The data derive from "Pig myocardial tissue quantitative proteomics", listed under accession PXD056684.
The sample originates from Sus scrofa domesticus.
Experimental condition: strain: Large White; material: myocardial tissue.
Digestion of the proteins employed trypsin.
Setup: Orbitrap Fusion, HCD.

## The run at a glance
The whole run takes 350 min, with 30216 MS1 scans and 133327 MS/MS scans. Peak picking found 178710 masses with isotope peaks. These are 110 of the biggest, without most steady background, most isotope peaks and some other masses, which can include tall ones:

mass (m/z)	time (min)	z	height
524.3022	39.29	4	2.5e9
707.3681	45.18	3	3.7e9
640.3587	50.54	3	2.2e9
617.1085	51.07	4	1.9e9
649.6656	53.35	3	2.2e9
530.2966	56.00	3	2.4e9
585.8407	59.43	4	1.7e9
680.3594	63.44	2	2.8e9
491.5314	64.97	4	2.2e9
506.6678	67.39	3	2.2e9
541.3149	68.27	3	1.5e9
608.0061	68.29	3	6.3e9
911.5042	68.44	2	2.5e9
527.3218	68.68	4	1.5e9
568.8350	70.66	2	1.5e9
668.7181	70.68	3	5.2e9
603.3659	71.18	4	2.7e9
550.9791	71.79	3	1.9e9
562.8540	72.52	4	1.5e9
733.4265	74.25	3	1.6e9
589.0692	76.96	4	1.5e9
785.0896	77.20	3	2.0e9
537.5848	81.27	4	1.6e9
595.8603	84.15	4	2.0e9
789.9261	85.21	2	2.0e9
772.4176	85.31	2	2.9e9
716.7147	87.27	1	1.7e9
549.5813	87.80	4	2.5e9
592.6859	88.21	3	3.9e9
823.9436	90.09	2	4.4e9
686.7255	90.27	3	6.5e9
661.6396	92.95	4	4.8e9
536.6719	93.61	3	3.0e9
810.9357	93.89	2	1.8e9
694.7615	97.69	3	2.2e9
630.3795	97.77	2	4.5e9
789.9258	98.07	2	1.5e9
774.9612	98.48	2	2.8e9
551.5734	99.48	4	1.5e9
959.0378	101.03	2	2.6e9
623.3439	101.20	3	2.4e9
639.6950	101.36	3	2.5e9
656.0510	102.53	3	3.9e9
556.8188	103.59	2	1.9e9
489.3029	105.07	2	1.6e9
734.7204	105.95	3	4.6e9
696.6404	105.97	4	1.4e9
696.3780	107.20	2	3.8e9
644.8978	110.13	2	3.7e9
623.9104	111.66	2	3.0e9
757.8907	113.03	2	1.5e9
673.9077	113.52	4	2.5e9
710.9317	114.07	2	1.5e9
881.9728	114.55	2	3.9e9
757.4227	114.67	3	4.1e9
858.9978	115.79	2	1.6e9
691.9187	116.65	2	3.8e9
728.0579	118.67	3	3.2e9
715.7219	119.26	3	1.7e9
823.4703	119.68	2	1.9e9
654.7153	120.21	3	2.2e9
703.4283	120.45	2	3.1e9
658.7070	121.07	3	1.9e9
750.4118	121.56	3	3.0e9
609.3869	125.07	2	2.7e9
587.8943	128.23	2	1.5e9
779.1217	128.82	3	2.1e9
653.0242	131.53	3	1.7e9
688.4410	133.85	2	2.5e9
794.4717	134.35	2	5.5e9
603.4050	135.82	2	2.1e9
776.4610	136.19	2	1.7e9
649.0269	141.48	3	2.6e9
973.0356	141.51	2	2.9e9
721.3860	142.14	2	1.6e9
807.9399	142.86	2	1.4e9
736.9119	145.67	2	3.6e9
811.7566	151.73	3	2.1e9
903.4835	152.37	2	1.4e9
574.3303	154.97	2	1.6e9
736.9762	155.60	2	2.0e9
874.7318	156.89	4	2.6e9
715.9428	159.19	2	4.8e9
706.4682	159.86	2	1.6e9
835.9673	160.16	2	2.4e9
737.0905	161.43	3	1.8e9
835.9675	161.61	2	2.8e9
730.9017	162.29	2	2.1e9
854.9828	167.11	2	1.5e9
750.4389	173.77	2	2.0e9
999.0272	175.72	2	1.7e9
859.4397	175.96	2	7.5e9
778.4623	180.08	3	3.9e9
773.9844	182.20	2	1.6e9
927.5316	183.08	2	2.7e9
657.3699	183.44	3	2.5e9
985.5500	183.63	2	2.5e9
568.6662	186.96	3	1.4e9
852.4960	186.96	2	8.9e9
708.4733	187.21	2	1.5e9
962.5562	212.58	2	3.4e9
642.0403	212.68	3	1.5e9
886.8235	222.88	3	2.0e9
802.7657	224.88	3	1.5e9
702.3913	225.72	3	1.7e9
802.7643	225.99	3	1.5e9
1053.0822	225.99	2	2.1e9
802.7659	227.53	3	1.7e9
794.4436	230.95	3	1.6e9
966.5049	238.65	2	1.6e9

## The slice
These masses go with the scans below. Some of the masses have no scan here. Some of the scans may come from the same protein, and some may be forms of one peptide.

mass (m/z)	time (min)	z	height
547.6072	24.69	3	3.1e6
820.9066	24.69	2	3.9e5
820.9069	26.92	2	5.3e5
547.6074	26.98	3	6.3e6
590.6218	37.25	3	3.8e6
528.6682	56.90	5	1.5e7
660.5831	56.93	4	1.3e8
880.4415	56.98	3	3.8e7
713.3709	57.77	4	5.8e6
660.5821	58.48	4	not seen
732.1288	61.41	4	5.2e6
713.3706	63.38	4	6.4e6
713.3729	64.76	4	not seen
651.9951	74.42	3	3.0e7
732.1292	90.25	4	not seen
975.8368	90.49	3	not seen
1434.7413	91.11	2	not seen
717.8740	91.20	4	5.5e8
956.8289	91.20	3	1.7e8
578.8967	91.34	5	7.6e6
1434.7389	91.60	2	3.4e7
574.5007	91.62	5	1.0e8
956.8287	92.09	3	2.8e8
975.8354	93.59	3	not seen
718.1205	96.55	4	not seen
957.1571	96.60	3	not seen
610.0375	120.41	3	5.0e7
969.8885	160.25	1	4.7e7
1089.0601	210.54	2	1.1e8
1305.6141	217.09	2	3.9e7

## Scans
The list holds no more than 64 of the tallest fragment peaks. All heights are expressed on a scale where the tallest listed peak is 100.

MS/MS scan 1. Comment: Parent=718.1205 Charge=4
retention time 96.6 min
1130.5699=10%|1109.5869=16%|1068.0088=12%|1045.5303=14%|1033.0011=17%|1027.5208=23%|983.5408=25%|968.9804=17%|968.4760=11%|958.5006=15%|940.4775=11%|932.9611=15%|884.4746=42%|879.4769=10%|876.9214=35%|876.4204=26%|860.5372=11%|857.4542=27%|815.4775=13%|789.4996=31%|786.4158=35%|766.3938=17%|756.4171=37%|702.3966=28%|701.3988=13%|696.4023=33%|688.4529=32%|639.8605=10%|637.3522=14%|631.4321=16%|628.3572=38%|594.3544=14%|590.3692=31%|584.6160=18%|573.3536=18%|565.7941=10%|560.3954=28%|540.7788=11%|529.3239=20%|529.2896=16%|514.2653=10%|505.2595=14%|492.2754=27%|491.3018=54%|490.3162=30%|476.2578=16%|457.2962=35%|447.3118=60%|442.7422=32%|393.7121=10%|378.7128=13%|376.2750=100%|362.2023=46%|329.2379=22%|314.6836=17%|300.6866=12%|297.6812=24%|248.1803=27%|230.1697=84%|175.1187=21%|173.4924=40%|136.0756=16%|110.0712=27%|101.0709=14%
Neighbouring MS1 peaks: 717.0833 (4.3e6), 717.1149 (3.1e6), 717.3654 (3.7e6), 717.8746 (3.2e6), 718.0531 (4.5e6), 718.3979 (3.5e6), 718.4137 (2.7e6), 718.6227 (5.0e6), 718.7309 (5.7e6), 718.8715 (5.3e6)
Fragment assignments: immonium Q = 101.07, immonium H = 110.07, intact tag = 230.17, b3 2+ = 297.68, b1 = 329.24, b4 2+ = 362.20, y1 = 376.28, b2 = 457.30, b6 2+ = 476.26, y2 = 491.30, b7 2+ = 540.78, b13 3+ = 584.62, y3 = 590.37, b3 = 594.35, y4-NH3 = 701.40, y12-H2O 2+ = 786.42, b13 2+ = 876.42, b13 2+ isotope = 876.92, b14 2+ = 932.96, b15 2+ = 968.48, b15 2+ isotope = 968.98, b16 2+ = 1033.00, b17-NH3 2+ = 1068.01
Best match: (+229.16)-VQHELDEAEERADIAESQVN(+0.98)K(+229.16) [very high]

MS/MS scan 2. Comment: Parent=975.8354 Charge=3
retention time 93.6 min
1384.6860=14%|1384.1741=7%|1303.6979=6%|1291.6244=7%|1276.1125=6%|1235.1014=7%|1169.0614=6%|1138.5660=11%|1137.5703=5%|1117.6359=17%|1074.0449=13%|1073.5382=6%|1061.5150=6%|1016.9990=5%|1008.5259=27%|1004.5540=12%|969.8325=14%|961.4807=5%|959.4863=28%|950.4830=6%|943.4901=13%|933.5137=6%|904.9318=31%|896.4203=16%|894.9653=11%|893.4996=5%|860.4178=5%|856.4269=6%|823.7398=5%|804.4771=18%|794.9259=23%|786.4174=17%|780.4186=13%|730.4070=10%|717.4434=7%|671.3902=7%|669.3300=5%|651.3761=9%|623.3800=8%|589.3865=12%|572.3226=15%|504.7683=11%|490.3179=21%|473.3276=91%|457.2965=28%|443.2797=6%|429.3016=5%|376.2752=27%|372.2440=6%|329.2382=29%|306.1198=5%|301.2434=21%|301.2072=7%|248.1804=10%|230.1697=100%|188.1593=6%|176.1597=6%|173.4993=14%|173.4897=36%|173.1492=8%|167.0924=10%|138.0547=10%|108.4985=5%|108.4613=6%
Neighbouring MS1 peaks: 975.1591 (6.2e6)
Against scan 1, the neutral mass is about 56.03 Da heavier. Shared peaks include scan 1's b1, b2 and y1.
Fragment assignments: intact tag = 230.17, a1 = 301.24, b1 = 329.24, y1 = 376.28, a2 = 429.30, b2 = 457.30, y2 = 490.32, b6 2+ = 504.77, y3 = 589.39, a3 = 623.38, b3 = 651.38, b9 2+ = 669.33, y4 = 717.44, y11 2+ = 730.41, b4 = 780.42, y12-NH3 2+ = 786.42, y12 2+ = 794.93, y5 = 804.48, y19 3+ = 823.74, b5 = 893.50, y14 2+ = 894.97, b13-NH3 2+ = 896.42, b13 2+ = 904.93, y6 = 933.51, y15-H2O 2+ = 950.48, y15 2+ = 959.49, b14 2+ = 961.48, p-H2O 3+ = 969.83, y7 = 1004.55, b6 = 1008.53, y16 2+ = 1017.00, b16 2+ = 1061.52, y17 2+ = 1073.54, y17 2+ isotope = 1074.04, y8 = 1117.64, b7 = 1137.57, b18 2+ = 1169.06, y19 2+ = 1235.10, y10 = 1303.70
Best match: (+229.16)-VQH(+57.02)ELDEAEERADIAESQVNK(+229.16) [high]

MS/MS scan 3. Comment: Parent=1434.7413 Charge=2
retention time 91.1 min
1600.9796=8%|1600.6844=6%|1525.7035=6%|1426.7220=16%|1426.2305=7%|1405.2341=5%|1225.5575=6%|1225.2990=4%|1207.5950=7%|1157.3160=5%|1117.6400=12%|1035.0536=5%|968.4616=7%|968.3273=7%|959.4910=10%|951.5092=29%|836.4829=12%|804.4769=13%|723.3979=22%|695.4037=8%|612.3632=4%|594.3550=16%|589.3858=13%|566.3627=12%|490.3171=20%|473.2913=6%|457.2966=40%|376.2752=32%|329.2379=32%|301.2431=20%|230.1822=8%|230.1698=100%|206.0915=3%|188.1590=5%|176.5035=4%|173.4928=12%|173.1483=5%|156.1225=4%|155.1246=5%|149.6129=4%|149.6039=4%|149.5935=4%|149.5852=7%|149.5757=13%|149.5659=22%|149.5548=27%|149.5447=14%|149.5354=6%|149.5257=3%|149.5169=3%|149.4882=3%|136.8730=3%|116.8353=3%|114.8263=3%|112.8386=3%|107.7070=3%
Against scan 2, the neutral mass is about 57.02 Da lighter. The peaks in common include scan 2's b1, b2, y1, y2, y3, y5, y8 and y15 2+. Moved by the same mass: scan 2's b3 to 594.36, b4 to 723.40, b5 to 836.48, b6 to 951.51.
Fragment assignments: intact tag = 230.17, a1 = 301.24, b1 = 329.24, y1 = 376.28, b2 = 457.30, y2-NH3 = 473.29, y2 = 490.32, a3 = 566.36, y3 = 589.39, b3 = 594.36, a4 = 695.40, b4 = 723.40, y5 = 804.48, b5 = 836.48, b6 = 951.51, y15 2+ = 959.49, y8 = 1117.64, p-NH3 2+ = 1426.23, p-NH3 2+ isotope = 1426.72
Best match: (+229.16)-VQHELDEAEERADIAESQVNK(+229.16) [very high]

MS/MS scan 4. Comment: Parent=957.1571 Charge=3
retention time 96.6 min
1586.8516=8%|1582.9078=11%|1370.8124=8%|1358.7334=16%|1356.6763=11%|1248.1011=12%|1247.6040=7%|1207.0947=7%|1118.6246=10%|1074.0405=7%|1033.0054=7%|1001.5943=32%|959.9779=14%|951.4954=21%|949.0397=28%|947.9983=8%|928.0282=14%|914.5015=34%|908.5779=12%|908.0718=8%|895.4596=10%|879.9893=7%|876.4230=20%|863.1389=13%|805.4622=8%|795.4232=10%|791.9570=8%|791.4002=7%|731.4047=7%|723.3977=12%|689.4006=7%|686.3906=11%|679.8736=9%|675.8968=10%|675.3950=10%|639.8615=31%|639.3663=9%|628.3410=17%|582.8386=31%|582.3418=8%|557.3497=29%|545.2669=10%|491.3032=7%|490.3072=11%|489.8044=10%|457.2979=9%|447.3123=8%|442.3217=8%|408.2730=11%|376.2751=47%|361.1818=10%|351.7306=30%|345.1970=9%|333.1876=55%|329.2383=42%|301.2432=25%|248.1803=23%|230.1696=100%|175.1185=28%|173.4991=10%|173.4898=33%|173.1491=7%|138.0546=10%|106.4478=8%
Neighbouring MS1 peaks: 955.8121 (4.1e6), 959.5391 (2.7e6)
The same neutral mass as scan 1, in a different charge state and at about the same time. Shared peaks include that scan's b1, b2, b13 2+, b16 2+, y1 and y2.
Fragment assignments: intact tag = 230.17, a1 = 301.24, b1 = 329.24, y1 = 376.28, b2 = 457.30, y2 = 491.30, b4 = 723.40, y12 2+ = 795.42, y5 = 805.46, b13 2+ = 876.42, y14 2+ = 895.46, y15 2+ = 959.98, b16 2+ = 1033.01, y17 2+ = 1074.04, y8 = 1118.62, y19 2+ = 1207.09, b20 2+ = 1247.60, b20 2+ isotope = 1248.10
Best match: (+229.16)-VQHELDEAEERADIAESQVN(+0.98)K(+229.16) [very high]

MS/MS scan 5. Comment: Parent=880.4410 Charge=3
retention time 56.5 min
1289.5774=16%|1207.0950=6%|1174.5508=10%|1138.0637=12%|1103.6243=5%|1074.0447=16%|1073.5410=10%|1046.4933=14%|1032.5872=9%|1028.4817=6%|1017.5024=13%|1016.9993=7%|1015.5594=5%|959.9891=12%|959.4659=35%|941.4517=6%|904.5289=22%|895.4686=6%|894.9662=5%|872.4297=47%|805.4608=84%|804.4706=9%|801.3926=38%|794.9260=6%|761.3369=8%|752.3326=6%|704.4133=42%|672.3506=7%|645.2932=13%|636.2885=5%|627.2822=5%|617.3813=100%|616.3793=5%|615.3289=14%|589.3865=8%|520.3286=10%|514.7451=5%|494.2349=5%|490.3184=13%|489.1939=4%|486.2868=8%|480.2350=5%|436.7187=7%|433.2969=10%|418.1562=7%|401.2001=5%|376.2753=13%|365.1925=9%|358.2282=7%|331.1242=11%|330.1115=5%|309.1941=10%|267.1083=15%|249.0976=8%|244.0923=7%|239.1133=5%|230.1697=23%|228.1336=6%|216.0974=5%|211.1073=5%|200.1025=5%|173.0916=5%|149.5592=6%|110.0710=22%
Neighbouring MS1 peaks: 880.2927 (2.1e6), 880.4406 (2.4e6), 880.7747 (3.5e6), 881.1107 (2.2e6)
Against scan 3, the neutral mass is about 229.17 Da lighter. Recurring here: that scan's y1, y2, y3 and y5. Shifted by that mass: scan 3's b2 to 228.13, b3 to 365.19, b4 to 494.23.
Fragment assignments: immonium H = 110.07, b2-NH3 = 211.11, b2 = 228.13, intact tag = 230.17, b3 = 365.19, y1 = 376.28, y2 = 490.32, b4 = 494.23, y3 = 589.39, y12 2+ = 794.93, y5 = 804.47, y14 2+ = 894.97, y14 2+ isotope = 895.47, y16 2+ = 1017.00, y16 2+ isotope = 1017.50, y17 2+ = 1073.54, y17 2+ isotope = 1074.04, y18 2+ = 1138.06
Best match: VQHELDEAEERADIAESQVNK(+229.16) [very high]

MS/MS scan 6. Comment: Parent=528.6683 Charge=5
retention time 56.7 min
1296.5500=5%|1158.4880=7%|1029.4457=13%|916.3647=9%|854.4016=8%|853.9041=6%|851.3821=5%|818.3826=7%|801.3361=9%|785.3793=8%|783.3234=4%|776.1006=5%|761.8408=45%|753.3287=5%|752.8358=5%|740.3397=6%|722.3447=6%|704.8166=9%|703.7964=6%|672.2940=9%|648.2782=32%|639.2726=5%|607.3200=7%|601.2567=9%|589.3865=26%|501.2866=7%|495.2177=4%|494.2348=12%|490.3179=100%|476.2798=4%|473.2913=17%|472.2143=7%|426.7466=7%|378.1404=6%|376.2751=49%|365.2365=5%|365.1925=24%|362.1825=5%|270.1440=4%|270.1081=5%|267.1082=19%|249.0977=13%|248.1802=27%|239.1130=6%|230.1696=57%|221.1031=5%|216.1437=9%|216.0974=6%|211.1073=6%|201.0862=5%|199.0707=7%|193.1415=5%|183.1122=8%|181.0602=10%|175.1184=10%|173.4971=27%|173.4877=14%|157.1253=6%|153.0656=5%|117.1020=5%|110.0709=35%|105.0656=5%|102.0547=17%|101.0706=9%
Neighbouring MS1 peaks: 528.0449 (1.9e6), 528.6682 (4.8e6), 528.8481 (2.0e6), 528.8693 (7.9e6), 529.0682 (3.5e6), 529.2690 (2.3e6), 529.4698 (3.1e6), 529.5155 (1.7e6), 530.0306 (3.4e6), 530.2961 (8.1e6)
The same neutral mass as scan 5, in a different charge state and at about the same time. The peaks in common include scan 5's b3, b4, y1, y2 and y3.
Fragment assignments: immonium Q = 101.07, immonium E = 102.05, immonium H = 110.07, EA internal = 201.09, b2-NH3 = 211.11, SQ internal = 216.10, intact tag = 230.17, HE-CO internal = 239.11, HE-H2O internal = 249.10, HE internal = 267.11, b3 = 365.19, y1 = 376.28, ERAD internal = 472.21, y2-NH3 = 473.29, y2 = 490.32, b4 = 494.23, HELD internal = 495.22, y3 = 589.39, b5 = 607.32, b6 = 722.34, b13-H2O 2+ = 752.84, b13-NH3 2+ = 753.33, b13 2+ = 761.84, b14 2+ = 818.38, b7 = 851.38, b15 2+ = 853.90, b15 2+ isotope = 854.40
Best match: VQHELDEAEERADIAESQVNK(+229.16) [very high]

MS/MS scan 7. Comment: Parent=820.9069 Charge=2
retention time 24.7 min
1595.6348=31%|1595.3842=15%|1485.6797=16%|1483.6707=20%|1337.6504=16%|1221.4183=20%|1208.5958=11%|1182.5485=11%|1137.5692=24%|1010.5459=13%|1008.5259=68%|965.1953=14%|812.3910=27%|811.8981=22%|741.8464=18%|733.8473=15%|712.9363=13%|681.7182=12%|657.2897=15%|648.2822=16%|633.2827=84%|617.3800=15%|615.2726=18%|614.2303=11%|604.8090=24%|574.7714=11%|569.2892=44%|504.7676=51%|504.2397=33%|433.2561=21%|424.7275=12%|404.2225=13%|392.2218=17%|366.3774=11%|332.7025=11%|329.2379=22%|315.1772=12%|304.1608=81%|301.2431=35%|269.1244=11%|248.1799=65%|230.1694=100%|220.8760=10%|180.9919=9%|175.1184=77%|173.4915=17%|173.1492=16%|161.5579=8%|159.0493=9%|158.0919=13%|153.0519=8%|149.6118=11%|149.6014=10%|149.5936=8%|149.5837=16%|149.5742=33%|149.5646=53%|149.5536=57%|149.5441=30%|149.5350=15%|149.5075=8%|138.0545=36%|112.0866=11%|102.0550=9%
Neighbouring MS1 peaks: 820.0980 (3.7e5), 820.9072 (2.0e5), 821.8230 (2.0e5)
Compared with scan 2, this peptide measures about 1284.69 Da lighter. Shared peaks include that scan's b1, b6, b6 2+ and b7.
Fragment assignments: immonium E = 102.06, immonium R-NH3 = 112.09, y1-NH3 = 158.09, y1 = 175.12, intact tag = 230.17, a1 = 301.24, y2 = 304.16, b1 = 329.24, y4 = 504.24, b6 2+ = 504.77, b7 2+ = 569.29, b8 2+ = 604.81, y5-H2O = 615.27, y5 = 633.28, y10-NH3 2+ = 648.28, b10 2+ = 733.85, p-H2O 2+ = 811.90, p-NH3 2+ = 812.39, b6 = 1008.53, b7 = 1137.57, b9 = 1337.65
Best match: (+229.16)-VQH(+57.02)ELDEAEER [low]

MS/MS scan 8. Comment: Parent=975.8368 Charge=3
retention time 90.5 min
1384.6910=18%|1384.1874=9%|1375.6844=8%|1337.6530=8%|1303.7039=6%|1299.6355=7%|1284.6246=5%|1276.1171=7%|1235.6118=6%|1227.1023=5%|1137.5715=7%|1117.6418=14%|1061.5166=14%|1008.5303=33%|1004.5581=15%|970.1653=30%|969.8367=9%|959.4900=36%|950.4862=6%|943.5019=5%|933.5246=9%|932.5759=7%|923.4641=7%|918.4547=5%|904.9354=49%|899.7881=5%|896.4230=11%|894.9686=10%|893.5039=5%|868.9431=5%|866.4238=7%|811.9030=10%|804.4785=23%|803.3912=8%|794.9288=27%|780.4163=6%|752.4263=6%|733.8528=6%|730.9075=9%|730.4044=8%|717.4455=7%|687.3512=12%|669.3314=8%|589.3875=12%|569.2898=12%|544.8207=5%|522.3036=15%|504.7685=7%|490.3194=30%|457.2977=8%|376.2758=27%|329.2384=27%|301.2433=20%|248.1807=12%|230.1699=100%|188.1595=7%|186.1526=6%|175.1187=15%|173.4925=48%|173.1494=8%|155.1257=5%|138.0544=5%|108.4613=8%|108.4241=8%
The same precursor as scan 2, but 3 min earlier. Shared peaks include scan 2's y6, y7, y8, y10, y11 2+, y12 2+, y14 2+ and y15 2+.
Fragment assignments: intact tag = 230.17, a1 = 301.24, b1 = 329.24, y1 = 376.28, b2 = 457.30, y2 = 490.32, b6 2+ = 504.77, b7 2+ = 569.29, y3 = 589.39, b9 2+ = 669.33, y4 = 717.45, y11 2+ = 730.40, y11 2+ isotope = 730.91, b10 2+ = 733.85, a4 = 752.43, b4 = 780.42, y12 2+ = 794.93, b11-NH3 2+ = 803.39, y5 = 804.48, b11 2+ = 811.90, y20 3+ = 866.42, b5 = 893.50, y14 2+ = 894.97, b13-NH3 2+ = 896.42, b13 2+ = 904.94, y6 = 933.52, y15-H2O 2+ = 950.49, y15 2+ = 959.49, p-H2O 3+ = 969.84, p-NH3 3+ = 970.17, y7 = 1004.56, b6 = 1008.53, b16 2+ = 1061.52, y8 = 1117.64, b7 = 1137.57, y10 = 1303.70, b9 = 1337.65
Best match: (+229.16)-VQH(+57.02)ELDEAEERADIAESQVNK(+229.16) [moderate]

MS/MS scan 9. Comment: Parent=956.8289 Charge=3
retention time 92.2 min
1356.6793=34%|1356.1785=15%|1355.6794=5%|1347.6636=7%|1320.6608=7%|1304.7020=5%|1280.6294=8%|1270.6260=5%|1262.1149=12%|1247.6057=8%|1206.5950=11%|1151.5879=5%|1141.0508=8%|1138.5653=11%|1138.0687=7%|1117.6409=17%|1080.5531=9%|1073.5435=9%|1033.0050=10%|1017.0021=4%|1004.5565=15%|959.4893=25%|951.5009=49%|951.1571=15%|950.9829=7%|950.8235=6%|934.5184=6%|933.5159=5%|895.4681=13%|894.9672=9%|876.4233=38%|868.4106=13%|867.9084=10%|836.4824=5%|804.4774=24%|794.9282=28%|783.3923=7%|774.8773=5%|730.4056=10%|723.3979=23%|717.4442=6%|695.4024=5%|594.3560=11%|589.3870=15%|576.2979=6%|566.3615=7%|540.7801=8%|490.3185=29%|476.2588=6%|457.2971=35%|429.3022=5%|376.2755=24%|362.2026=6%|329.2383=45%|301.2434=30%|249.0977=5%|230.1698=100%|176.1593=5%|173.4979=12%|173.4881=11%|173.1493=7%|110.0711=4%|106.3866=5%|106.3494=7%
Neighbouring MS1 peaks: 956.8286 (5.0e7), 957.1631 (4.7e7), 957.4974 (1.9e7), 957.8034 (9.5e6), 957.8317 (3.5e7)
Same neutral mass as scan 3, in a different charge state. Shared peaks include scan 3's b5, b6, y1, y2, y3, y5, y8 and y15 2+.
Fragment assignments: immonium H = 110.07, intact tag = 230.17, a1 = 301.24, b1 = 329.24, b4 2+ = 362.20, y1 = 376.28, a2 = 429.30, b2 = 457.30, b6 2+ = 476.26, y2 = 490.32, b7 2+ = 540.78, a3 = 566.36, b8 2+ = 576.30, y3 = 589.39, b3 = 594.36, a4 = 695.40, y4 = 717.44, b4 = 723.40, y11 2+ = 730.41, b11-NH3 2+ = 774.88, b11 2+ = 783.39, y12 2+ = 794.93, y5 = 804.48, b5 = 836.48, b13-NH3 2+ = 867.91, b13-NH3 2+ isotope = 868.41, b13 2+ = 876.42, y14 2+ = 894.97, y14 2+ isotope = 895.47, y6 = 933.52, y6 isotope = 934.52, p-H2O 3+ = 950.82, y15-NH3 2+ = 950.98, p-NH3 3+ = 951.16, b6 = 951.50, y15 2+ = 959.49, y7 = 1004.56, y16 2+ = 1017.00, b16 2+ = 1033.01, y17 2+ = 1073.54, b7 = 1080.55, y8 = 1117.64, y18 2+ = 1138.07, y18 2+ isotope = 1138.57, b8 = 1151.59, y19 2+ = 1206.60, y20-NH3 2+ = 1262.11, y20 2+ = 1270.63, b9 = 1280.63
Best match: (+229.16)-VQHELDEAEERADIAESQVNK(+229.16) [very high]

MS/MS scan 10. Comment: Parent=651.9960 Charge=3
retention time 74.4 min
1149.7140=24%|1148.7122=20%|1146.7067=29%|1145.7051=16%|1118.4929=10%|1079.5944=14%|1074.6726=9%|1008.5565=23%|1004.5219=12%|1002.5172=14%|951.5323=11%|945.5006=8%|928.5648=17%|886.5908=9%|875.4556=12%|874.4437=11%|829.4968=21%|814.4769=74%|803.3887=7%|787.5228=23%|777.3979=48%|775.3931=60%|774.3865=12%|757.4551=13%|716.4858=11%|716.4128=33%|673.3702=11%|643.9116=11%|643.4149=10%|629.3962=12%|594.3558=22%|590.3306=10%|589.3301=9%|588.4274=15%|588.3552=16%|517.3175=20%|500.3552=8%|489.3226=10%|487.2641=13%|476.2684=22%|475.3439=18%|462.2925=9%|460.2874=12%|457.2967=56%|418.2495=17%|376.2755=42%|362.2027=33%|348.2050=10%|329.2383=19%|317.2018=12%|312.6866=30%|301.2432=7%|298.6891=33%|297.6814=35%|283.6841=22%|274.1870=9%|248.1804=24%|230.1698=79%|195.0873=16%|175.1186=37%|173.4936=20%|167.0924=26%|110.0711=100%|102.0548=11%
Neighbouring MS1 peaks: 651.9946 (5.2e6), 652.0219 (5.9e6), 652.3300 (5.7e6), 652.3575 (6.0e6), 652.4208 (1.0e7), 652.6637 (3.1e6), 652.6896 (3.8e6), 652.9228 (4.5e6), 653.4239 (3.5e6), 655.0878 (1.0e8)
Against scan 9, this peptide measures about 914.50 Da lighter. Shared peaks include scan 9's b1, b2, b3 and b4 2+.
Fragment assignments: immonium E = 102.05, immonium H = 110.07, intact tag = 230.17, b3 2+ = 297.68, a1 = 301.24, b1 = 329.24, b4 2+ = 362.20, b2 = 457.30, b3 = 594.36, b11-H2O 2+ = 774.39, y7 = 803.39, y10 = 1118.49
Best match: (+229.16)-VQHELDEAEERADIA [very high]

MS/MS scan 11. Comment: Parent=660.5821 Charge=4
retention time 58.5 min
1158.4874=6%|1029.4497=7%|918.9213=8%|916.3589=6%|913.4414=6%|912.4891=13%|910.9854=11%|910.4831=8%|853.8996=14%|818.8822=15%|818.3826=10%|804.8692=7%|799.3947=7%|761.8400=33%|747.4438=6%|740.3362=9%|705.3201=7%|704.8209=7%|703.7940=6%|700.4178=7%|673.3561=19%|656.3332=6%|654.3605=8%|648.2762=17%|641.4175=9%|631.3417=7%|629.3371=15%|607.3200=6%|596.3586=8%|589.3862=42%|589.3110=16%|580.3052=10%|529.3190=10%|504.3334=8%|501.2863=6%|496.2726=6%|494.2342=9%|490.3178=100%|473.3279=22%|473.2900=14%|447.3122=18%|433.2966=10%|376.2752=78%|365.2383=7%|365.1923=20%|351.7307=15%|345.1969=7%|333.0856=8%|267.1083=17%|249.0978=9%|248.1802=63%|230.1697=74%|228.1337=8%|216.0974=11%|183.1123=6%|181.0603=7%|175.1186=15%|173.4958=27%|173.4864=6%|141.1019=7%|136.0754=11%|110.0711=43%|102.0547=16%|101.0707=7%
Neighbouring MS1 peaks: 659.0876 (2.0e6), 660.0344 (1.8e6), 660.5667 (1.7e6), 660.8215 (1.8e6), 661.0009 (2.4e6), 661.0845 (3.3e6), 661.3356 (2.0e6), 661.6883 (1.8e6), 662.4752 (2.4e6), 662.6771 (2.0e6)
Same neutral mass as scan 5, at another charge, but 2 min later. Shared peaks include that scan's b2, b3, b4, y1, y2 and y3.
Fragment assignments: immonium Q = 101.07, immonium E = 102.05, immonium H = 110.07, SQ internal = 216.10, b2 = 228.13, intact tag = 230.17, HE-H2O internal = 249.10, HE internal = 267.11, b3 = 365.19, y1 = 376.28, y2-NH3 = 473.29, y2 = 490.32, b4 = 494.23, b5-H2O = 589.31, y3 = 589.39, b5 = 607.32, y4-NH3 = 700.42, b6-NH3 = 705.32, b13 2+ = 761.84, b14 2+ = 818.38, b14 2+ isotope = 818.88, b15 2+ = 853.90
Best match: VQHELDEAEERADIAESQVNK(+229.16) [very high]

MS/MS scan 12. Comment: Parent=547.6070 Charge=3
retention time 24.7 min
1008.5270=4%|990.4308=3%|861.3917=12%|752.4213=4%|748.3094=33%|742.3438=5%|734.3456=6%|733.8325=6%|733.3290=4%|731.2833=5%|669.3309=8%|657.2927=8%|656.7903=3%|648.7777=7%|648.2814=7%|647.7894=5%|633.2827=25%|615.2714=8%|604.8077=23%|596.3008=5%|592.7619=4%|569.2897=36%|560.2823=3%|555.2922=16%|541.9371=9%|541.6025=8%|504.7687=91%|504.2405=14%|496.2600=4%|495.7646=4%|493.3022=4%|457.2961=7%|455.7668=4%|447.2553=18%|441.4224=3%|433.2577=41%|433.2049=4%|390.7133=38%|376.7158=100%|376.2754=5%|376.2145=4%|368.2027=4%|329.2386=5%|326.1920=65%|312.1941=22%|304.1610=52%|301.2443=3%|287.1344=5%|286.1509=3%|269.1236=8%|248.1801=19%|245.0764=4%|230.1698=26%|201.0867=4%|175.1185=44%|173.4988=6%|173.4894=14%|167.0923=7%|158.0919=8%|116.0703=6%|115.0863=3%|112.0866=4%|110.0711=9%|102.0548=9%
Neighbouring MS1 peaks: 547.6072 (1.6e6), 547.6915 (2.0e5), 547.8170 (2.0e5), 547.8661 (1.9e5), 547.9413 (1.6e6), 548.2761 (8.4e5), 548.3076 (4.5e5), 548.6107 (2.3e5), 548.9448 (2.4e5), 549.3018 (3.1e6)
Relative to scan 9, the neutral mass is about 1227.67 Da lighter. The peaks in common include that scan's b1 and b2. Shifted by that mass, divided by the ion's charge: that scan's y19 2+ to 592.76 (y9 2+ here), y20 2+ to 656.79 (y10 2+ here).
Fragment assignments: immonium E = 102.05, immonium H = 110.07, immonium R-NH3 = 112.09, y1-NH3 = 158.09, y1 = 175.12, EA internal = 201.09, intact tag = 230.17, DE internal = 245.08, y2-H2O = 286.15, y2-NH3 = 287.13, a1 = 301.24, y2 = 304.16, b3 2+ = 326.19, b1 = 329.24, b4 2+ = 390.71, y3 = 433.20, b5 2+ = 447.26, b2 = 457.30, b6-H2O 2+ = 495.76, b6-NH3 2+ = 496.26, y4 = 504.24, b6 2+ = 504.77, p-H2O 3+ = 541.60, p-H2O 3+ isotope = 541.94, b7-H2O 2+ = 560.28, b7 2+ = 569.29, y9 2+ = 592.76, b8-NH3 2+ = 596.30, b8 2+ = 604.81, y5-H2O = 615.27, y5 = 633.28, y10-H2O 2+ = 647.79, y10-NH3 2+ = 648.28, y10-NH3 2+ isotope = 648.78, y10 2+ = 656.79, b9 2+ = 669.33, y6-NH3 = 731.28, y6 = 748.31, y7 = 861.39, y8 = 990.43, b6 = 1008.53
Best match: (+229.16)-VQH(+57.02)ELDEAEER [high]

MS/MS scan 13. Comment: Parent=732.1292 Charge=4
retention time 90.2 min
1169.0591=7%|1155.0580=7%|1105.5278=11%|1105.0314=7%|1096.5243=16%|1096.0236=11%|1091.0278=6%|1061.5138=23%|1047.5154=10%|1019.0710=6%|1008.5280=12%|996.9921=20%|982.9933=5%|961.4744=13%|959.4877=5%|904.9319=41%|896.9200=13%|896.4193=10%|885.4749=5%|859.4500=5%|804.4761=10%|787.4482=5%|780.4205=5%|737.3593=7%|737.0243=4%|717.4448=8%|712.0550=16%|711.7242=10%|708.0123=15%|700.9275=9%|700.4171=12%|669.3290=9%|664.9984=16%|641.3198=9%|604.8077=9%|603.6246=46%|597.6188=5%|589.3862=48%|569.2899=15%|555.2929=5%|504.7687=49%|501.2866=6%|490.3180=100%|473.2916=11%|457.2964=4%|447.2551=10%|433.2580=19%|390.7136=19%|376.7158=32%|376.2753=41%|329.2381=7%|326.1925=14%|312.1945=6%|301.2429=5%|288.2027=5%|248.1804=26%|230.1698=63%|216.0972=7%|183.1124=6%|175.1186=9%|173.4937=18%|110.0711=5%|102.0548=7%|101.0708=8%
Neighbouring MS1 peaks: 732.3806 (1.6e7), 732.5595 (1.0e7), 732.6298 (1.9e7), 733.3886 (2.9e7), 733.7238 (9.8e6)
The same neutral mass as scan 2, at another charge, but 3 min earlier. Recurring here: that scan's b16 2+, b18 2+, y1, y2, y3, y4, y5 and y15 2+.
Fragment assignments: immonium Q = 101.07, immonium E = 102.05, immonium H = 110.07, SQ internal = 216.10, intact tag = 230.17, a1 = 301.24, b3 2+ = 326.19, b1 = 329.24, y1 = 376.28, b4 2+ = 390.71, b5 2+ = 447.26, b2 = 457.30, y2-NH3 = 473.29, y2 = 490.32, b6 2+ = 504.77, b7 2+ = 569.29, y3 = 589.39, b13 3+ = 603.62, b8 2+ = 604.81, b14 3+ = 641.32, b15 3+ = 665.00, b9 2+ = 669.33, y4-NH3 = 700.42, b16 3+ = 708.01, y4 = 717.44, b17 3+ = 737.02, b17 3+ isotope = 737.36, b4 = 780.42, y5-NH3 = 787.45, y5 = 804.48, y13 2+ = 859.45, b13-NH3 2+ = 896.42, b13-NH3 2+ isotope = 896.92, b13 2+ = 904.93, y15 2+ = 959.49, b14 2+ = 961.47, b15 2+ = 996.99, b6 = 1008.53, b16 2+ = 1061.51, b17-H2O 2+ = 1096.02, b17-NH3 2+ = 1096.52, b17 2+ = 1105.03, b17 2+ isotope = 1105.53, b18 2+ = 1169.06
Best match: (+229.16)-VQH(+57.02)ELDEAEERADIAESQVNK(+229.16) [high]

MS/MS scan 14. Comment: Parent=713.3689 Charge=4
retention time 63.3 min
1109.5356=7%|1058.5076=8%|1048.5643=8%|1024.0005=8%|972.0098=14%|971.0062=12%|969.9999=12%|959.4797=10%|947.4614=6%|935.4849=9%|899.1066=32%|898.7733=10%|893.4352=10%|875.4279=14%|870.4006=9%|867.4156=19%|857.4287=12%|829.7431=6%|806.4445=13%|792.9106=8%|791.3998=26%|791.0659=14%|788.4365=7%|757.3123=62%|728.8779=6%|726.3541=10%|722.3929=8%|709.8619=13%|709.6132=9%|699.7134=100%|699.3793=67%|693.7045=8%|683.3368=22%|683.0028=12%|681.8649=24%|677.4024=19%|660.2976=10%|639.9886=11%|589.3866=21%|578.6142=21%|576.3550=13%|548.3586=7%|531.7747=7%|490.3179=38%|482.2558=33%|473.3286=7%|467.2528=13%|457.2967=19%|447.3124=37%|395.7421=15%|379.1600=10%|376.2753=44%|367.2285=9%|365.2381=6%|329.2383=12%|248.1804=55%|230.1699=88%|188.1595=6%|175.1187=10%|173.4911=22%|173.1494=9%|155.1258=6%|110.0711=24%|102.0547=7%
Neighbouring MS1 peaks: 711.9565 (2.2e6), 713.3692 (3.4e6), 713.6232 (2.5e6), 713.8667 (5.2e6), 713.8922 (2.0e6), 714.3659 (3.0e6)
Fragment assignments: immonium E = 102.05, immonium H = 110.07, intact tag = 230.17, b1 = 329.24, y1 = 376.28, b2 = 457.30, b6 2+ = 467.25, y2 = 490.32, b7 2+ = 531.77, b13 3+ = 578.61, y3 = 589.39, b15 3+ = 639.99, b16 3+ = 683.00, b16 3+ isotope = 683.34, b13 2+ = 867.42, b15 2+ = 959.48, b16 2+ = 1024.00, b17-H2O 2+ = 1058.51
Best match: (+229.16)-VQHELD(-18.01)EAEERADIAESQVNK(+229.16) [low]; alternatively (+229.16)-VQHE(-18.01)LDEAEERADIAESQVNK(+229.16) [very low]; alternatively (+229.16)-VQHELDE(-18.01)AEERADIAESQVNK(+229.16) [very low]

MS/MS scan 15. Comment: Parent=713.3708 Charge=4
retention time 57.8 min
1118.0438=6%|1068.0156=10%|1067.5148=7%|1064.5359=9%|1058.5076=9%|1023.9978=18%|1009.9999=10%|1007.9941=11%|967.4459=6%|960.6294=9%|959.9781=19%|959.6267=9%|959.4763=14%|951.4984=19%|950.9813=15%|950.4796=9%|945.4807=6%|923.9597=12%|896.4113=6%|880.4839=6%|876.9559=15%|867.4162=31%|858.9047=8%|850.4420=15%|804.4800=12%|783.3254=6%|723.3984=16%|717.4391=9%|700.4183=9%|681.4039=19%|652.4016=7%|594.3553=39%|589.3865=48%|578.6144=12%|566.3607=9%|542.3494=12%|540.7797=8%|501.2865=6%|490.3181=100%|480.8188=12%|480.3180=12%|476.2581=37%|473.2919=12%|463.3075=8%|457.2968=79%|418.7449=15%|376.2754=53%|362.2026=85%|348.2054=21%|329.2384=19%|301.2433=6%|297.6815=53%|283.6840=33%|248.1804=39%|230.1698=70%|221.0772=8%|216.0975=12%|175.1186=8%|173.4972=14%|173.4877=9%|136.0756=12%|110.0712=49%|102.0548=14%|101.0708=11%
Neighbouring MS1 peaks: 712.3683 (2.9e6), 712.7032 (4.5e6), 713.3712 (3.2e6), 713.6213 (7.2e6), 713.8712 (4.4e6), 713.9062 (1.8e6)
Fragment assignments: immonium Q = 101.07, immonium E = 102.05, immonium H = 110.07, SQ internal = 216.10, intact tag = 230.17, b3 2+ = 297.68, a1 = 301.24, b1 = 329.24, b4 2+ = 362.20, y1 = 376.28, b5 2+ = 418.74, b2 = 457.30, y2-NH3 = 473.29, b6 2+ = 476.26, y2 = 490.32, b7 2+ = 540.78, a3 = 566.36, b13 3+ = 578.61, y3 = 589.39, b3 = 594.36, y4-NH3 = 700.42, y4 = 717.44, b4 = 723.40, y5 = 804.48, y13 2+ = 850.44, b13-NH3 2+ = 858.90, b13 2+ = 867.42, y14-H2O 2+ = 876.96, b14 2+ = 923.96, y15 2+ = 950.48, y15 2+ isotope = 950.98, b15 2+ = 959.48, b15 2+ isotope = 959.98, y16 2+ = 1007.99, b16 2+ = 1024.00, b17-H2O 2+ = 1058.51, y17 2+ = 1064.54, b17 2+ = 1067.51, b17 2+ isotope = 1068.02
Best match: (+229.16)-VQHELDEAEERAD(-18.01)IAESQVNK(+229.16) [very low]; alternatively (+229.16)-VQHELDEAE(-18.01)ERADIAESQVNK(+229.16) [very low]; alternatively (+229.16)-VQHELDEAEE(-18.01)RADIAESQVNK(+229.16) [very low]

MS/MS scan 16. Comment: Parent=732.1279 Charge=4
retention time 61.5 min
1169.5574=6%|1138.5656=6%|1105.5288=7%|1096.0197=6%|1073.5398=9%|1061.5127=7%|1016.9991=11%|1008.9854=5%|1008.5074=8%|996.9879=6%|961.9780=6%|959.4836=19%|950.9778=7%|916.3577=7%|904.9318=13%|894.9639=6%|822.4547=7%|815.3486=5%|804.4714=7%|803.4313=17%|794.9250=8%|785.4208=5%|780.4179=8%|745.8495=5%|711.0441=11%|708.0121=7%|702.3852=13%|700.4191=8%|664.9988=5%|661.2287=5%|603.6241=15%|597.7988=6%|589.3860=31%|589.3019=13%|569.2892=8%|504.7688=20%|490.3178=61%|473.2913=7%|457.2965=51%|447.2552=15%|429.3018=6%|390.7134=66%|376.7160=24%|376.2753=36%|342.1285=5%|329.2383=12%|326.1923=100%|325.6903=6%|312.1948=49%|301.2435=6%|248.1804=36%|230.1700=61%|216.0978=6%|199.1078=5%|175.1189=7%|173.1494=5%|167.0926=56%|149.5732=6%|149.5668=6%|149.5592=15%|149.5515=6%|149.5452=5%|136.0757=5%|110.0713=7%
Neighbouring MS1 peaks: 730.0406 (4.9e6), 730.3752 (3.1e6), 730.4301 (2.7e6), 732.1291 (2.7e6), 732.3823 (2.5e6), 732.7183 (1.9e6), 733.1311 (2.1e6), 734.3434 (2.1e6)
The same neutral mass as scan 2, at another charge, but 32 min earlier. Shared peaks include scan 2's y2, y3, y5, y12 2+, y14 2+, y15 2+, y16 2+ and y17 2+.
Fragment assignments: immonium H = 110.07, SQ internal = 216.10, intact tag = 230.17, a1 = 301.24, b3 2+ = 326.19, b1 = 329.24, y1 = 376.28, b4 2+ = 390.71, a2 = 429.30, b5 2+ = 447.26, b2 = 457.30, y2-NH3 = 473.29, y2 = 490.32, b6 2+ = 504.77, b7 2+ = 569.29, y3 = 589.39, b13 3+ = 603.62, b15 3+ = 665.00, y4-NH3 = 700.42, b16 3+ = 708.01, b4 = 780.42, y12 2+ = 794.93, y5 = 804.47, y14 2+ = 894.96, b13 2+ = 904.93, y15-NH3 2+ = 950.98, y15 2+ = 959.48, b15 2+ = 996.99, y16 2+ = 1017.00, b16 2+ = 1061.51, y17 2+ = 1073.54, b17-H2O 2+ = 1096.02
Best match: (+229.16)-VQH(+57.02)ELDEAEERADIAESQVNK(+229.16) [high]

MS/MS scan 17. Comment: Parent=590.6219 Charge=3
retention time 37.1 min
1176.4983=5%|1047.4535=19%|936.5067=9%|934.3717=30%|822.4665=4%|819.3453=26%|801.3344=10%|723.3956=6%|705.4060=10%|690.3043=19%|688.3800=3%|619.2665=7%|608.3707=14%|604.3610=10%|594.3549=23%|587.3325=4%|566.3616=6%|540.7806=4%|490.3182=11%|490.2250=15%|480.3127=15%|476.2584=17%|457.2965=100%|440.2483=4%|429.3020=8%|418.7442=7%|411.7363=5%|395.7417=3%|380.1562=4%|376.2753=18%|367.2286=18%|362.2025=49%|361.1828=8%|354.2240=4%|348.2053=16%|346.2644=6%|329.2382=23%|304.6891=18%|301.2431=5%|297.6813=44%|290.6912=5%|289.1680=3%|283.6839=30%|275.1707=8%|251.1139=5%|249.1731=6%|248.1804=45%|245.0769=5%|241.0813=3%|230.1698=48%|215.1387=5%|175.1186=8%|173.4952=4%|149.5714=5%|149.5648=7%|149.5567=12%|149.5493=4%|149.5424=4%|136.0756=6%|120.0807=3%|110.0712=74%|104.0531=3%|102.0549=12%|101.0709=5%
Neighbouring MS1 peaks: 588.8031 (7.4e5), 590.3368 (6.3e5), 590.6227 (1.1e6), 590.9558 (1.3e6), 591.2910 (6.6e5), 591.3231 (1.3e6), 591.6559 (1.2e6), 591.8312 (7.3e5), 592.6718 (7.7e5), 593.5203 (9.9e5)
Relative to scan 10, this peptide measures about 184.12 Da lighter. Shared peaks include that scan's b1, b2, b3, b3 2+ and b4 2+. Moved by the same mass: that scan's y7 to 619.27 (y5 here), y10 to 934.37 (y8 here).
Fragment assignments: immonium Q = 101.07, immonium E = 102.05, immonium H = 110.07, intact tag = 230.17, DE internal = 245.08, b3-NH3 2+ = 289.17, b3 2+ = 297.68, a1 = 301.24, b1 = 329.24, y3 = 361.18, b4 2+ = 362.20, b5 2+ = 418.74, a2 = 429.30, b2 = 457.30, b6 2+ = 476.26, y4 = 490.23, b7 2+ = 540.78, a3 = 566.36, b3 = 594.35, y5 = 619.27, y6 = 690.30, b4 = 723.40, y7-H2O = 801.33, y7 = 819.35, y8 = 934.37, y9 = 1047.45, y10 = 1176.50
Best match: (+229.16)-VQHELDEAEERAD [very high]

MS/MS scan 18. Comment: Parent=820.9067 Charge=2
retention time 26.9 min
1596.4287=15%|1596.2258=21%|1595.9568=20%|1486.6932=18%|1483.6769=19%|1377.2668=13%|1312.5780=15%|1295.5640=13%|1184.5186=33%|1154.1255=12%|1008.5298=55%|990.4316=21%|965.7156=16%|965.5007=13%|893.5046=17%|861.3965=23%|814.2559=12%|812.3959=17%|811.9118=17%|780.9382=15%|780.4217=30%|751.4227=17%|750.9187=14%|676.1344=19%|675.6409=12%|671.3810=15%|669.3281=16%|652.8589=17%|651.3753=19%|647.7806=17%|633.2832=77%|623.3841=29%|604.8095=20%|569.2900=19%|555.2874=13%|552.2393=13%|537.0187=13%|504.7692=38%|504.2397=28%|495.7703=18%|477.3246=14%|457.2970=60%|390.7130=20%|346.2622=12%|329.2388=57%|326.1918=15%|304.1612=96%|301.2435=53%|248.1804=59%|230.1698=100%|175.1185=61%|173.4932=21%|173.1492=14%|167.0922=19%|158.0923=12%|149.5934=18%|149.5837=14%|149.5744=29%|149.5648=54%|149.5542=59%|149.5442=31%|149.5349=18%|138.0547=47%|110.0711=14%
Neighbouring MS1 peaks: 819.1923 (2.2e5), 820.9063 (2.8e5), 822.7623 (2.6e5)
Same neutral mass as scan 12, at another charge, but 2 min later. Recurring here: scan 12's b8 2+, b9 2+, y1, y2, y4, y5, y7 and y8.
Fragment assignments: immonium H = 110.07, y1-NH3 = 158.09, y1 = 175.12, intact tag = 230.17, a1 = 301.24, y2 = 304.16, b1 = 329.24, b2 = 457.30, y4 = 504.24, b6 2+ = 504.77, H(+57.02)ELD internal = 552.24, b7 2+ = 569.29, b8 2+ = 604.81, a3 = 623.38, y5 = 633.28, y10-H2O 2+ = 647.78, b3 = 651.38, b9 2+ = 669.33, b4 = 780.42, p-NH3 2+ = 812.40, y7 = 861.40, b5 = 893.50, y8 = 990.43, b6 = 1008.53, y9 = 1184.52, y10 = 1312.58
Best match: (+229.16)-VQH(+57.02)ELDEAEER [high]

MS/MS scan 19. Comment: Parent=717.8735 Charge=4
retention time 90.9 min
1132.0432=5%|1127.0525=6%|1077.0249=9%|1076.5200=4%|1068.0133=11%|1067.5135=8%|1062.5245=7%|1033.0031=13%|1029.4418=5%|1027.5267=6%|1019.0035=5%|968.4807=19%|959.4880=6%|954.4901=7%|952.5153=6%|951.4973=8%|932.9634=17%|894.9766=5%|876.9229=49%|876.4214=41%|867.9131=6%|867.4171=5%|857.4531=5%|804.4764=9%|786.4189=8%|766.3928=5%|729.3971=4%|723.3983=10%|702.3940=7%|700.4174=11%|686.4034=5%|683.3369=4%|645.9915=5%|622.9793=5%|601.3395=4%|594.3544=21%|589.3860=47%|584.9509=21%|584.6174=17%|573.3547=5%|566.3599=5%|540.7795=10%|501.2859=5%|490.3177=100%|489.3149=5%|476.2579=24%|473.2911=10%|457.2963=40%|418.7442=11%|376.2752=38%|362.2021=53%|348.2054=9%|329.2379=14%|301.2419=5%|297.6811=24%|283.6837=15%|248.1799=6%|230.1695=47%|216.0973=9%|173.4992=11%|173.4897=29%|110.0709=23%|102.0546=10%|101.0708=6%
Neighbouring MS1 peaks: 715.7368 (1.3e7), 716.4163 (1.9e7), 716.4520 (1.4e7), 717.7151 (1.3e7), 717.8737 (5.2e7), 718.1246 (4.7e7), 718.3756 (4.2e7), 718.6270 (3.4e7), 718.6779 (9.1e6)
Same neutral mass as scan 9, in a different charge state. Shared peaks include scan 9's b7 2+, b13 2+, b16 2+, y1, y2, y3, y5 and y15 2+.
Fragment assignments: immonium Q = 101.07, immonium E = 102.05, immonium H = 110.07, SQ internal = 216.10, intact tag = 230.17, b3 2+ = 297.68, a1 = 301.24, b1 = 329.24, b4 2+ = 362.20, y1 = 376.28, b5 2+ = 418.74, b2 = 457.30, y2-NH3 = 473.29, b6 2+ = 476.26, y2 = 490.32, b7 2+ = 540.78, a3 = 566.36, b13 3+ = 584.62, b13 3+ isotope = 584.95, y3 = 589.39, b3 = 594.35, b15 3+ = 645.99, y4-NH3 = 700.42, b4 = 723.40, y12-NH3 2+ = 786.42, y5 = 804.48, b13-H2O 2+ = 867.42, b13-NH3 2+ = 867.91, b13 2+ = 876.42, b13 2+ isotope = 876.92, b14 2+ = 932.96, y15 2+ = 959.49, b15 2+ = 968.48, b16 2+ = 1033.00, b17-H2O 2+ = 1067.51, b17-NH3 2+ = 1068.01, b17 2+ = 1076.52, b17 2+ isotope = 1077.02, b18-NH3 2+ = 1132.04
Best match: (+229.16)-VQHELDEAEERADIAESQVNK(+229.16) [very high]

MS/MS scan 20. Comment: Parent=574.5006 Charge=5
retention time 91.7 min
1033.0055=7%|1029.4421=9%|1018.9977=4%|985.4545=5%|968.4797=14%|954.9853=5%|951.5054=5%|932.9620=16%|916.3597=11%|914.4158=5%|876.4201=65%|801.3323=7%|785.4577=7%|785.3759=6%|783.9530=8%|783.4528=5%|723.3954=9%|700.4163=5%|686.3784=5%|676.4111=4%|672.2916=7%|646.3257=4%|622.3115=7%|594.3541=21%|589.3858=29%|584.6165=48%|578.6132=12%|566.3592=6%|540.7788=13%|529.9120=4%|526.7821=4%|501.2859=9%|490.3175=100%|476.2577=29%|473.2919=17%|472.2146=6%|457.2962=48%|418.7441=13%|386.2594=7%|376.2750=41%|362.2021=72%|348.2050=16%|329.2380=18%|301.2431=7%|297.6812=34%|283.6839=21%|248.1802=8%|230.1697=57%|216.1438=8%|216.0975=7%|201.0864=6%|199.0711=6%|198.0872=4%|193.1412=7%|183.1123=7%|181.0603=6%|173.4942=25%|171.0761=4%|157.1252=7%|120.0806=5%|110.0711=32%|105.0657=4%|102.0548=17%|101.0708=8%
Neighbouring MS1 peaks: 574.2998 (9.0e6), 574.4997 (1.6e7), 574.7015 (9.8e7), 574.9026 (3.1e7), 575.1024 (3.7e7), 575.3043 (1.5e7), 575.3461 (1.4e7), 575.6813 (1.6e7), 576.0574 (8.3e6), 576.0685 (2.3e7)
Same neutral mass as scan 3, at another charge. Recurring here: scan 3's b1, b2, b3, b4, b6, y1, y2 and y3.
Fragment assignments: immonium Q = 101.07, immonium E = 102.05, immonium H = 110.07, SQ-H2O internal = 198.09, EA internal = 201.09, SQ internal = 216.10, intact tag = 230.17, b3 2+ = 297.68, a1 = 301.24, b1 = 329.24, b4 2+ = 362.20, y1 = 376.28, b5 2+ = 418.74, b2 = 457.30, ERAD internal = 472.21, y2-NH3 = 473.29, b6 2+ = 476.26, y2 = 490.32, b7 2+ = 540.78, a3 = 566.36, b13 3+ = 584.62, y3 = 589.39, b3 = 594.35, b14 3+ = 622.31, y4-NH3 = 700.42, b4 = 723.40, b13 2+ = 876.42, b14 2+ = 932.96, b6 = 951.51, b15 2+ = 968.48, b16 2+ = 1033.01
Best match: (+229.16)-VQHELDEAEERADIAESQVNK(+229.16) [very high]

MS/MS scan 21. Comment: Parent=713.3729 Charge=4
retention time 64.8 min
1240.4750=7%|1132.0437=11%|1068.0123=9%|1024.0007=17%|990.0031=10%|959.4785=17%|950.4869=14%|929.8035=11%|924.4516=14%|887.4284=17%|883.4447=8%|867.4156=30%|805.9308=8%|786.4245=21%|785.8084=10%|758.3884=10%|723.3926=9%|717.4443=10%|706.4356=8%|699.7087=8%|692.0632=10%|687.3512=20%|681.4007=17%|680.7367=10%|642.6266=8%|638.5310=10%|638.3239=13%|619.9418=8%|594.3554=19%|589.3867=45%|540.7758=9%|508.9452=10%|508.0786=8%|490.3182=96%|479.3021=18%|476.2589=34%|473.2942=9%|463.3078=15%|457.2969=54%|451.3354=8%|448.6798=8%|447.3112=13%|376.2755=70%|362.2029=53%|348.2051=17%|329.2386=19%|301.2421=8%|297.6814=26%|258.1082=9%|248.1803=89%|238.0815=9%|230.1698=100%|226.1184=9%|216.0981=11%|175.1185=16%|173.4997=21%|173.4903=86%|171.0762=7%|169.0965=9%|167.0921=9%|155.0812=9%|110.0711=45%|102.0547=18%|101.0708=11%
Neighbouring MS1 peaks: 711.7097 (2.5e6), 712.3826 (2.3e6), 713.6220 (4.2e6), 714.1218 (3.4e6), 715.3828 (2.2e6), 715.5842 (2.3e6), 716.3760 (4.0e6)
Fragment assignments: immonium Q = 101.07, immonium E = 102.05, immonium H = 110.07, SQ internal = 216.10, intact tag = 230.17, b3 2+ = 297.68, a1 = 301.24, b1 = 329.24, b4 2+ = 362.20, y1 = 376.28, b2 = 457.30, y2-NH3 = 473.29, b6 2+ = 476.26, y2 = 490.32, b7 2+ = 540.78, y3 = 589.39, b3 = 594.36, y4 = 717.44, b4 = 723.39, b13 2+ = 867.42, y15 2+ = 950.49, b15 2+ = 959.48, b16 2+ = 1024.00
Best match: (+229.16)-VQHELDEAEERAD(-18.01)IAESQVNK(+229.16) [very low]; alternatively (+229.16)-VQHELDEAE(-18.01)ERADIAESQVNK(+229.16) [very low]; alternatively (+229.16)-VQHELDEAEE(-18.01)RADIAESQVNK(+229.16) [very low]

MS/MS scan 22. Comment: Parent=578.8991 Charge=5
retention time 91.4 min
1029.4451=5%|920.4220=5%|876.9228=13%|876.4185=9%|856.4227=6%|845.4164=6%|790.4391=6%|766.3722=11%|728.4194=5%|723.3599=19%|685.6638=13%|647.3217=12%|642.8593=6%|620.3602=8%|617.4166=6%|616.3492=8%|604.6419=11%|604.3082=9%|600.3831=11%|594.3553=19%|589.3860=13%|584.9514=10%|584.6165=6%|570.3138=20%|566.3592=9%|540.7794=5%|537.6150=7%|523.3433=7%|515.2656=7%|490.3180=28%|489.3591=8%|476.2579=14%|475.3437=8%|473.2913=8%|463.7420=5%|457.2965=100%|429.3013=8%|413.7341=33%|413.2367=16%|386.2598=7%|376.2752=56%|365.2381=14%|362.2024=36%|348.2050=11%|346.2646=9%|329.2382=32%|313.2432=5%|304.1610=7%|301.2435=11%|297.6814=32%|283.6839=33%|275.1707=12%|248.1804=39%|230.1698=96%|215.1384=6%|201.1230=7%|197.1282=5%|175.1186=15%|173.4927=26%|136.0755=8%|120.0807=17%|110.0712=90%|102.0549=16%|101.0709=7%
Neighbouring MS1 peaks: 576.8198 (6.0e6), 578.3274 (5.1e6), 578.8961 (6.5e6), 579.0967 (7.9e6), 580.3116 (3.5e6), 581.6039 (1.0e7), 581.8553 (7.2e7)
Compared with scan 3, the neutral mass is about 21.99 Da heavier. The peaks in common include that scan's b1, b2, b3, y1, y2 and y3.
Fragment assignments: immonium Q = 101.07, immonium E = 102.05, immonium H = 110.07, intact tag = 230.17, b3 2+ = 297.68, a1 = 301.24, b1 = 329.24, b4 2+ = 362.20, y1 = 376.28, a2 = 429.30, b2 = 457.30, y2-NH3 = 473.29, b6 2+ = 476.26, y2 = 490.32, y12 3+ = 537.62, b7 2+ = 540.78, a3 = 566.36, y8 2+ = 570.31, b13 3+ = 584.62, b13 3+ isotope = 584.95, y3 = 589.39, b3 = 594.36, y14 3+ = 604.31, y14 3+ isotope = 604.64, y15 3+ = 647.32, y16 3+ = 685.66, y17 3+ = 723.36, y18 3+ = 766.37, b13 2+ = 876.42, b13 2+ isotope = 876.92
Best match: (+229.16)-VQHELDEAEERADIAESQVNK(+229.16) and a sodium ion in place of a proton (+21.982 Da), position not fixed by the fragments [high]

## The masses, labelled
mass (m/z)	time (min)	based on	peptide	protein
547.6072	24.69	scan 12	(+229.16)-VQH(+57.02)ELDEAEER	MYH7
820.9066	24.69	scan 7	(+229.16)-VQH(+57.02)ELDEAEER (uncertain)	MYH7, if the peptide is right
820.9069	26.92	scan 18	(+229.16)-VQH(+57.02)ELDEAEER	MYH7
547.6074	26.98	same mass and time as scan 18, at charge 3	(+229.16)-VQH(+57.02)ELDEAEER	MYH7
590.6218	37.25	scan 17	(+229.16)-VQHELDEAEERAD	MYH7
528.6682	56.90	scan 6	VQHELDEAEERADIAESQVNK(+229.16)	MYH7
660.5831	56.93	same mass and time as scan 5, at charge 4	VQHELDEAEERADIAESQVNK(+229.16)	MYH7
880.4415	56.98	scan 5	VQHELDEAEERADIAESQVNK(+229.16)	MYH7
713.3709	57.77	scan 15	(+229.16)-VQHELDEAEERAD(-18.01)IAESQVNK(+229.16) (site uncertain)	MYH7
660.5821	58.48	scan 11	VQHELDEAEERADIAESQVNK(+229.16)	MYH7
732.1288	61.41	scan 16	(+229.16)-VQH(+57.02)ELDEAEERADIAESQVNK(+229.16)	MYH7
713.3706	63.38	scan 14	(+229.16)-VQHELD(-18.01)EAEERADIAESQVNK(+229.16) (only a guess)	MYH7, if the peptide is right
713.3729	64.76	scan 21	(+229.16)-VQHELDEAEERAD(-18.01)IAESQVNK(+229.16) (site uncertain)	MYH7
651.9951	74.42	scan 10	(+229.16)-VQHELDEAEERADIA	MYH7
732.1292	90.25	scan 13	(+229.16)-VQH(+57.02)ELDEAEERADIAESQVNK(+229.16)	MYH7
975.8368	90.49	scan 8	(+229.16)-VQH(+57.02)ELDEAEERADIAESQVNK(+229.16) (uncertain)	MYH7, if the peptide is right
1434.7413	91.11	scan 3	(+229.16)-VQHELDEAEERADIAESQVNK(+229.16)	MYH7
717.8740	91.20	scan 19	(+229.16)-VQHELDEAEERADIAESQVNK(+229.16)	MYH7
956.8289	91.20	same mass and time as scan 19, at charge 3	(+229.16)-VQHELDEAEERADIAESQVNK(+229.16)	MYH7
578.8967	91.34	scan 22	(+229.16)-VQHELDEAEERADIAESQVNK(+229.16) plus a sodium ion in place of a proton (+21.982 Da), site not determined	MYH7
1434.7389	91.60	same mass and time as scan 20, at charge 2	(+229.16)-VQHELDEAEERADIAESQVNK(+229.16)	MYH7
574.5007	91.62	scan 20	(+229.16)-VQHELDEAEERADIAESQVNK(+229.16)	MYH7
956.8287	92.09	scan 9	(+229.16)-VQHELDEAEERADIAESQVNK(+229.16)	MYH7
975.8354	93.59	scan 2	(+229.16)-VQH(+57.02)ELDEAEERADIAESQVNK(+229.16)	MYH7
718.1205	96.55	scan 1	(+229.16)-VQHELDEAEERADIAESQVN(+0.98)K(+229.16)	MYH7
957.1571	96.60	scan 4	(+229.16)-VQHELDEAEERADIAESQVN(+0.98)K(+229.16)	MYH7
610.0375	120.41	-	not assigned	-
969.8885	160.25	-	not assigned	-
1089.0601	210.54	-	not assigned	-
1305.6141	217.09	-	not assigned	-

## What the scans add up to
- Scans 1, 2, 3, 4, 5, 6, 9, 10, 11, 12, 13, 15, 16, 17, 18, 19, 20, 21 and 22: 4 peptides of Myosin-7 (MYH7, P79293). These scans cover residues 1899-1919 of its 1935 residues. Scans 7, 8 and 14 may belong here too.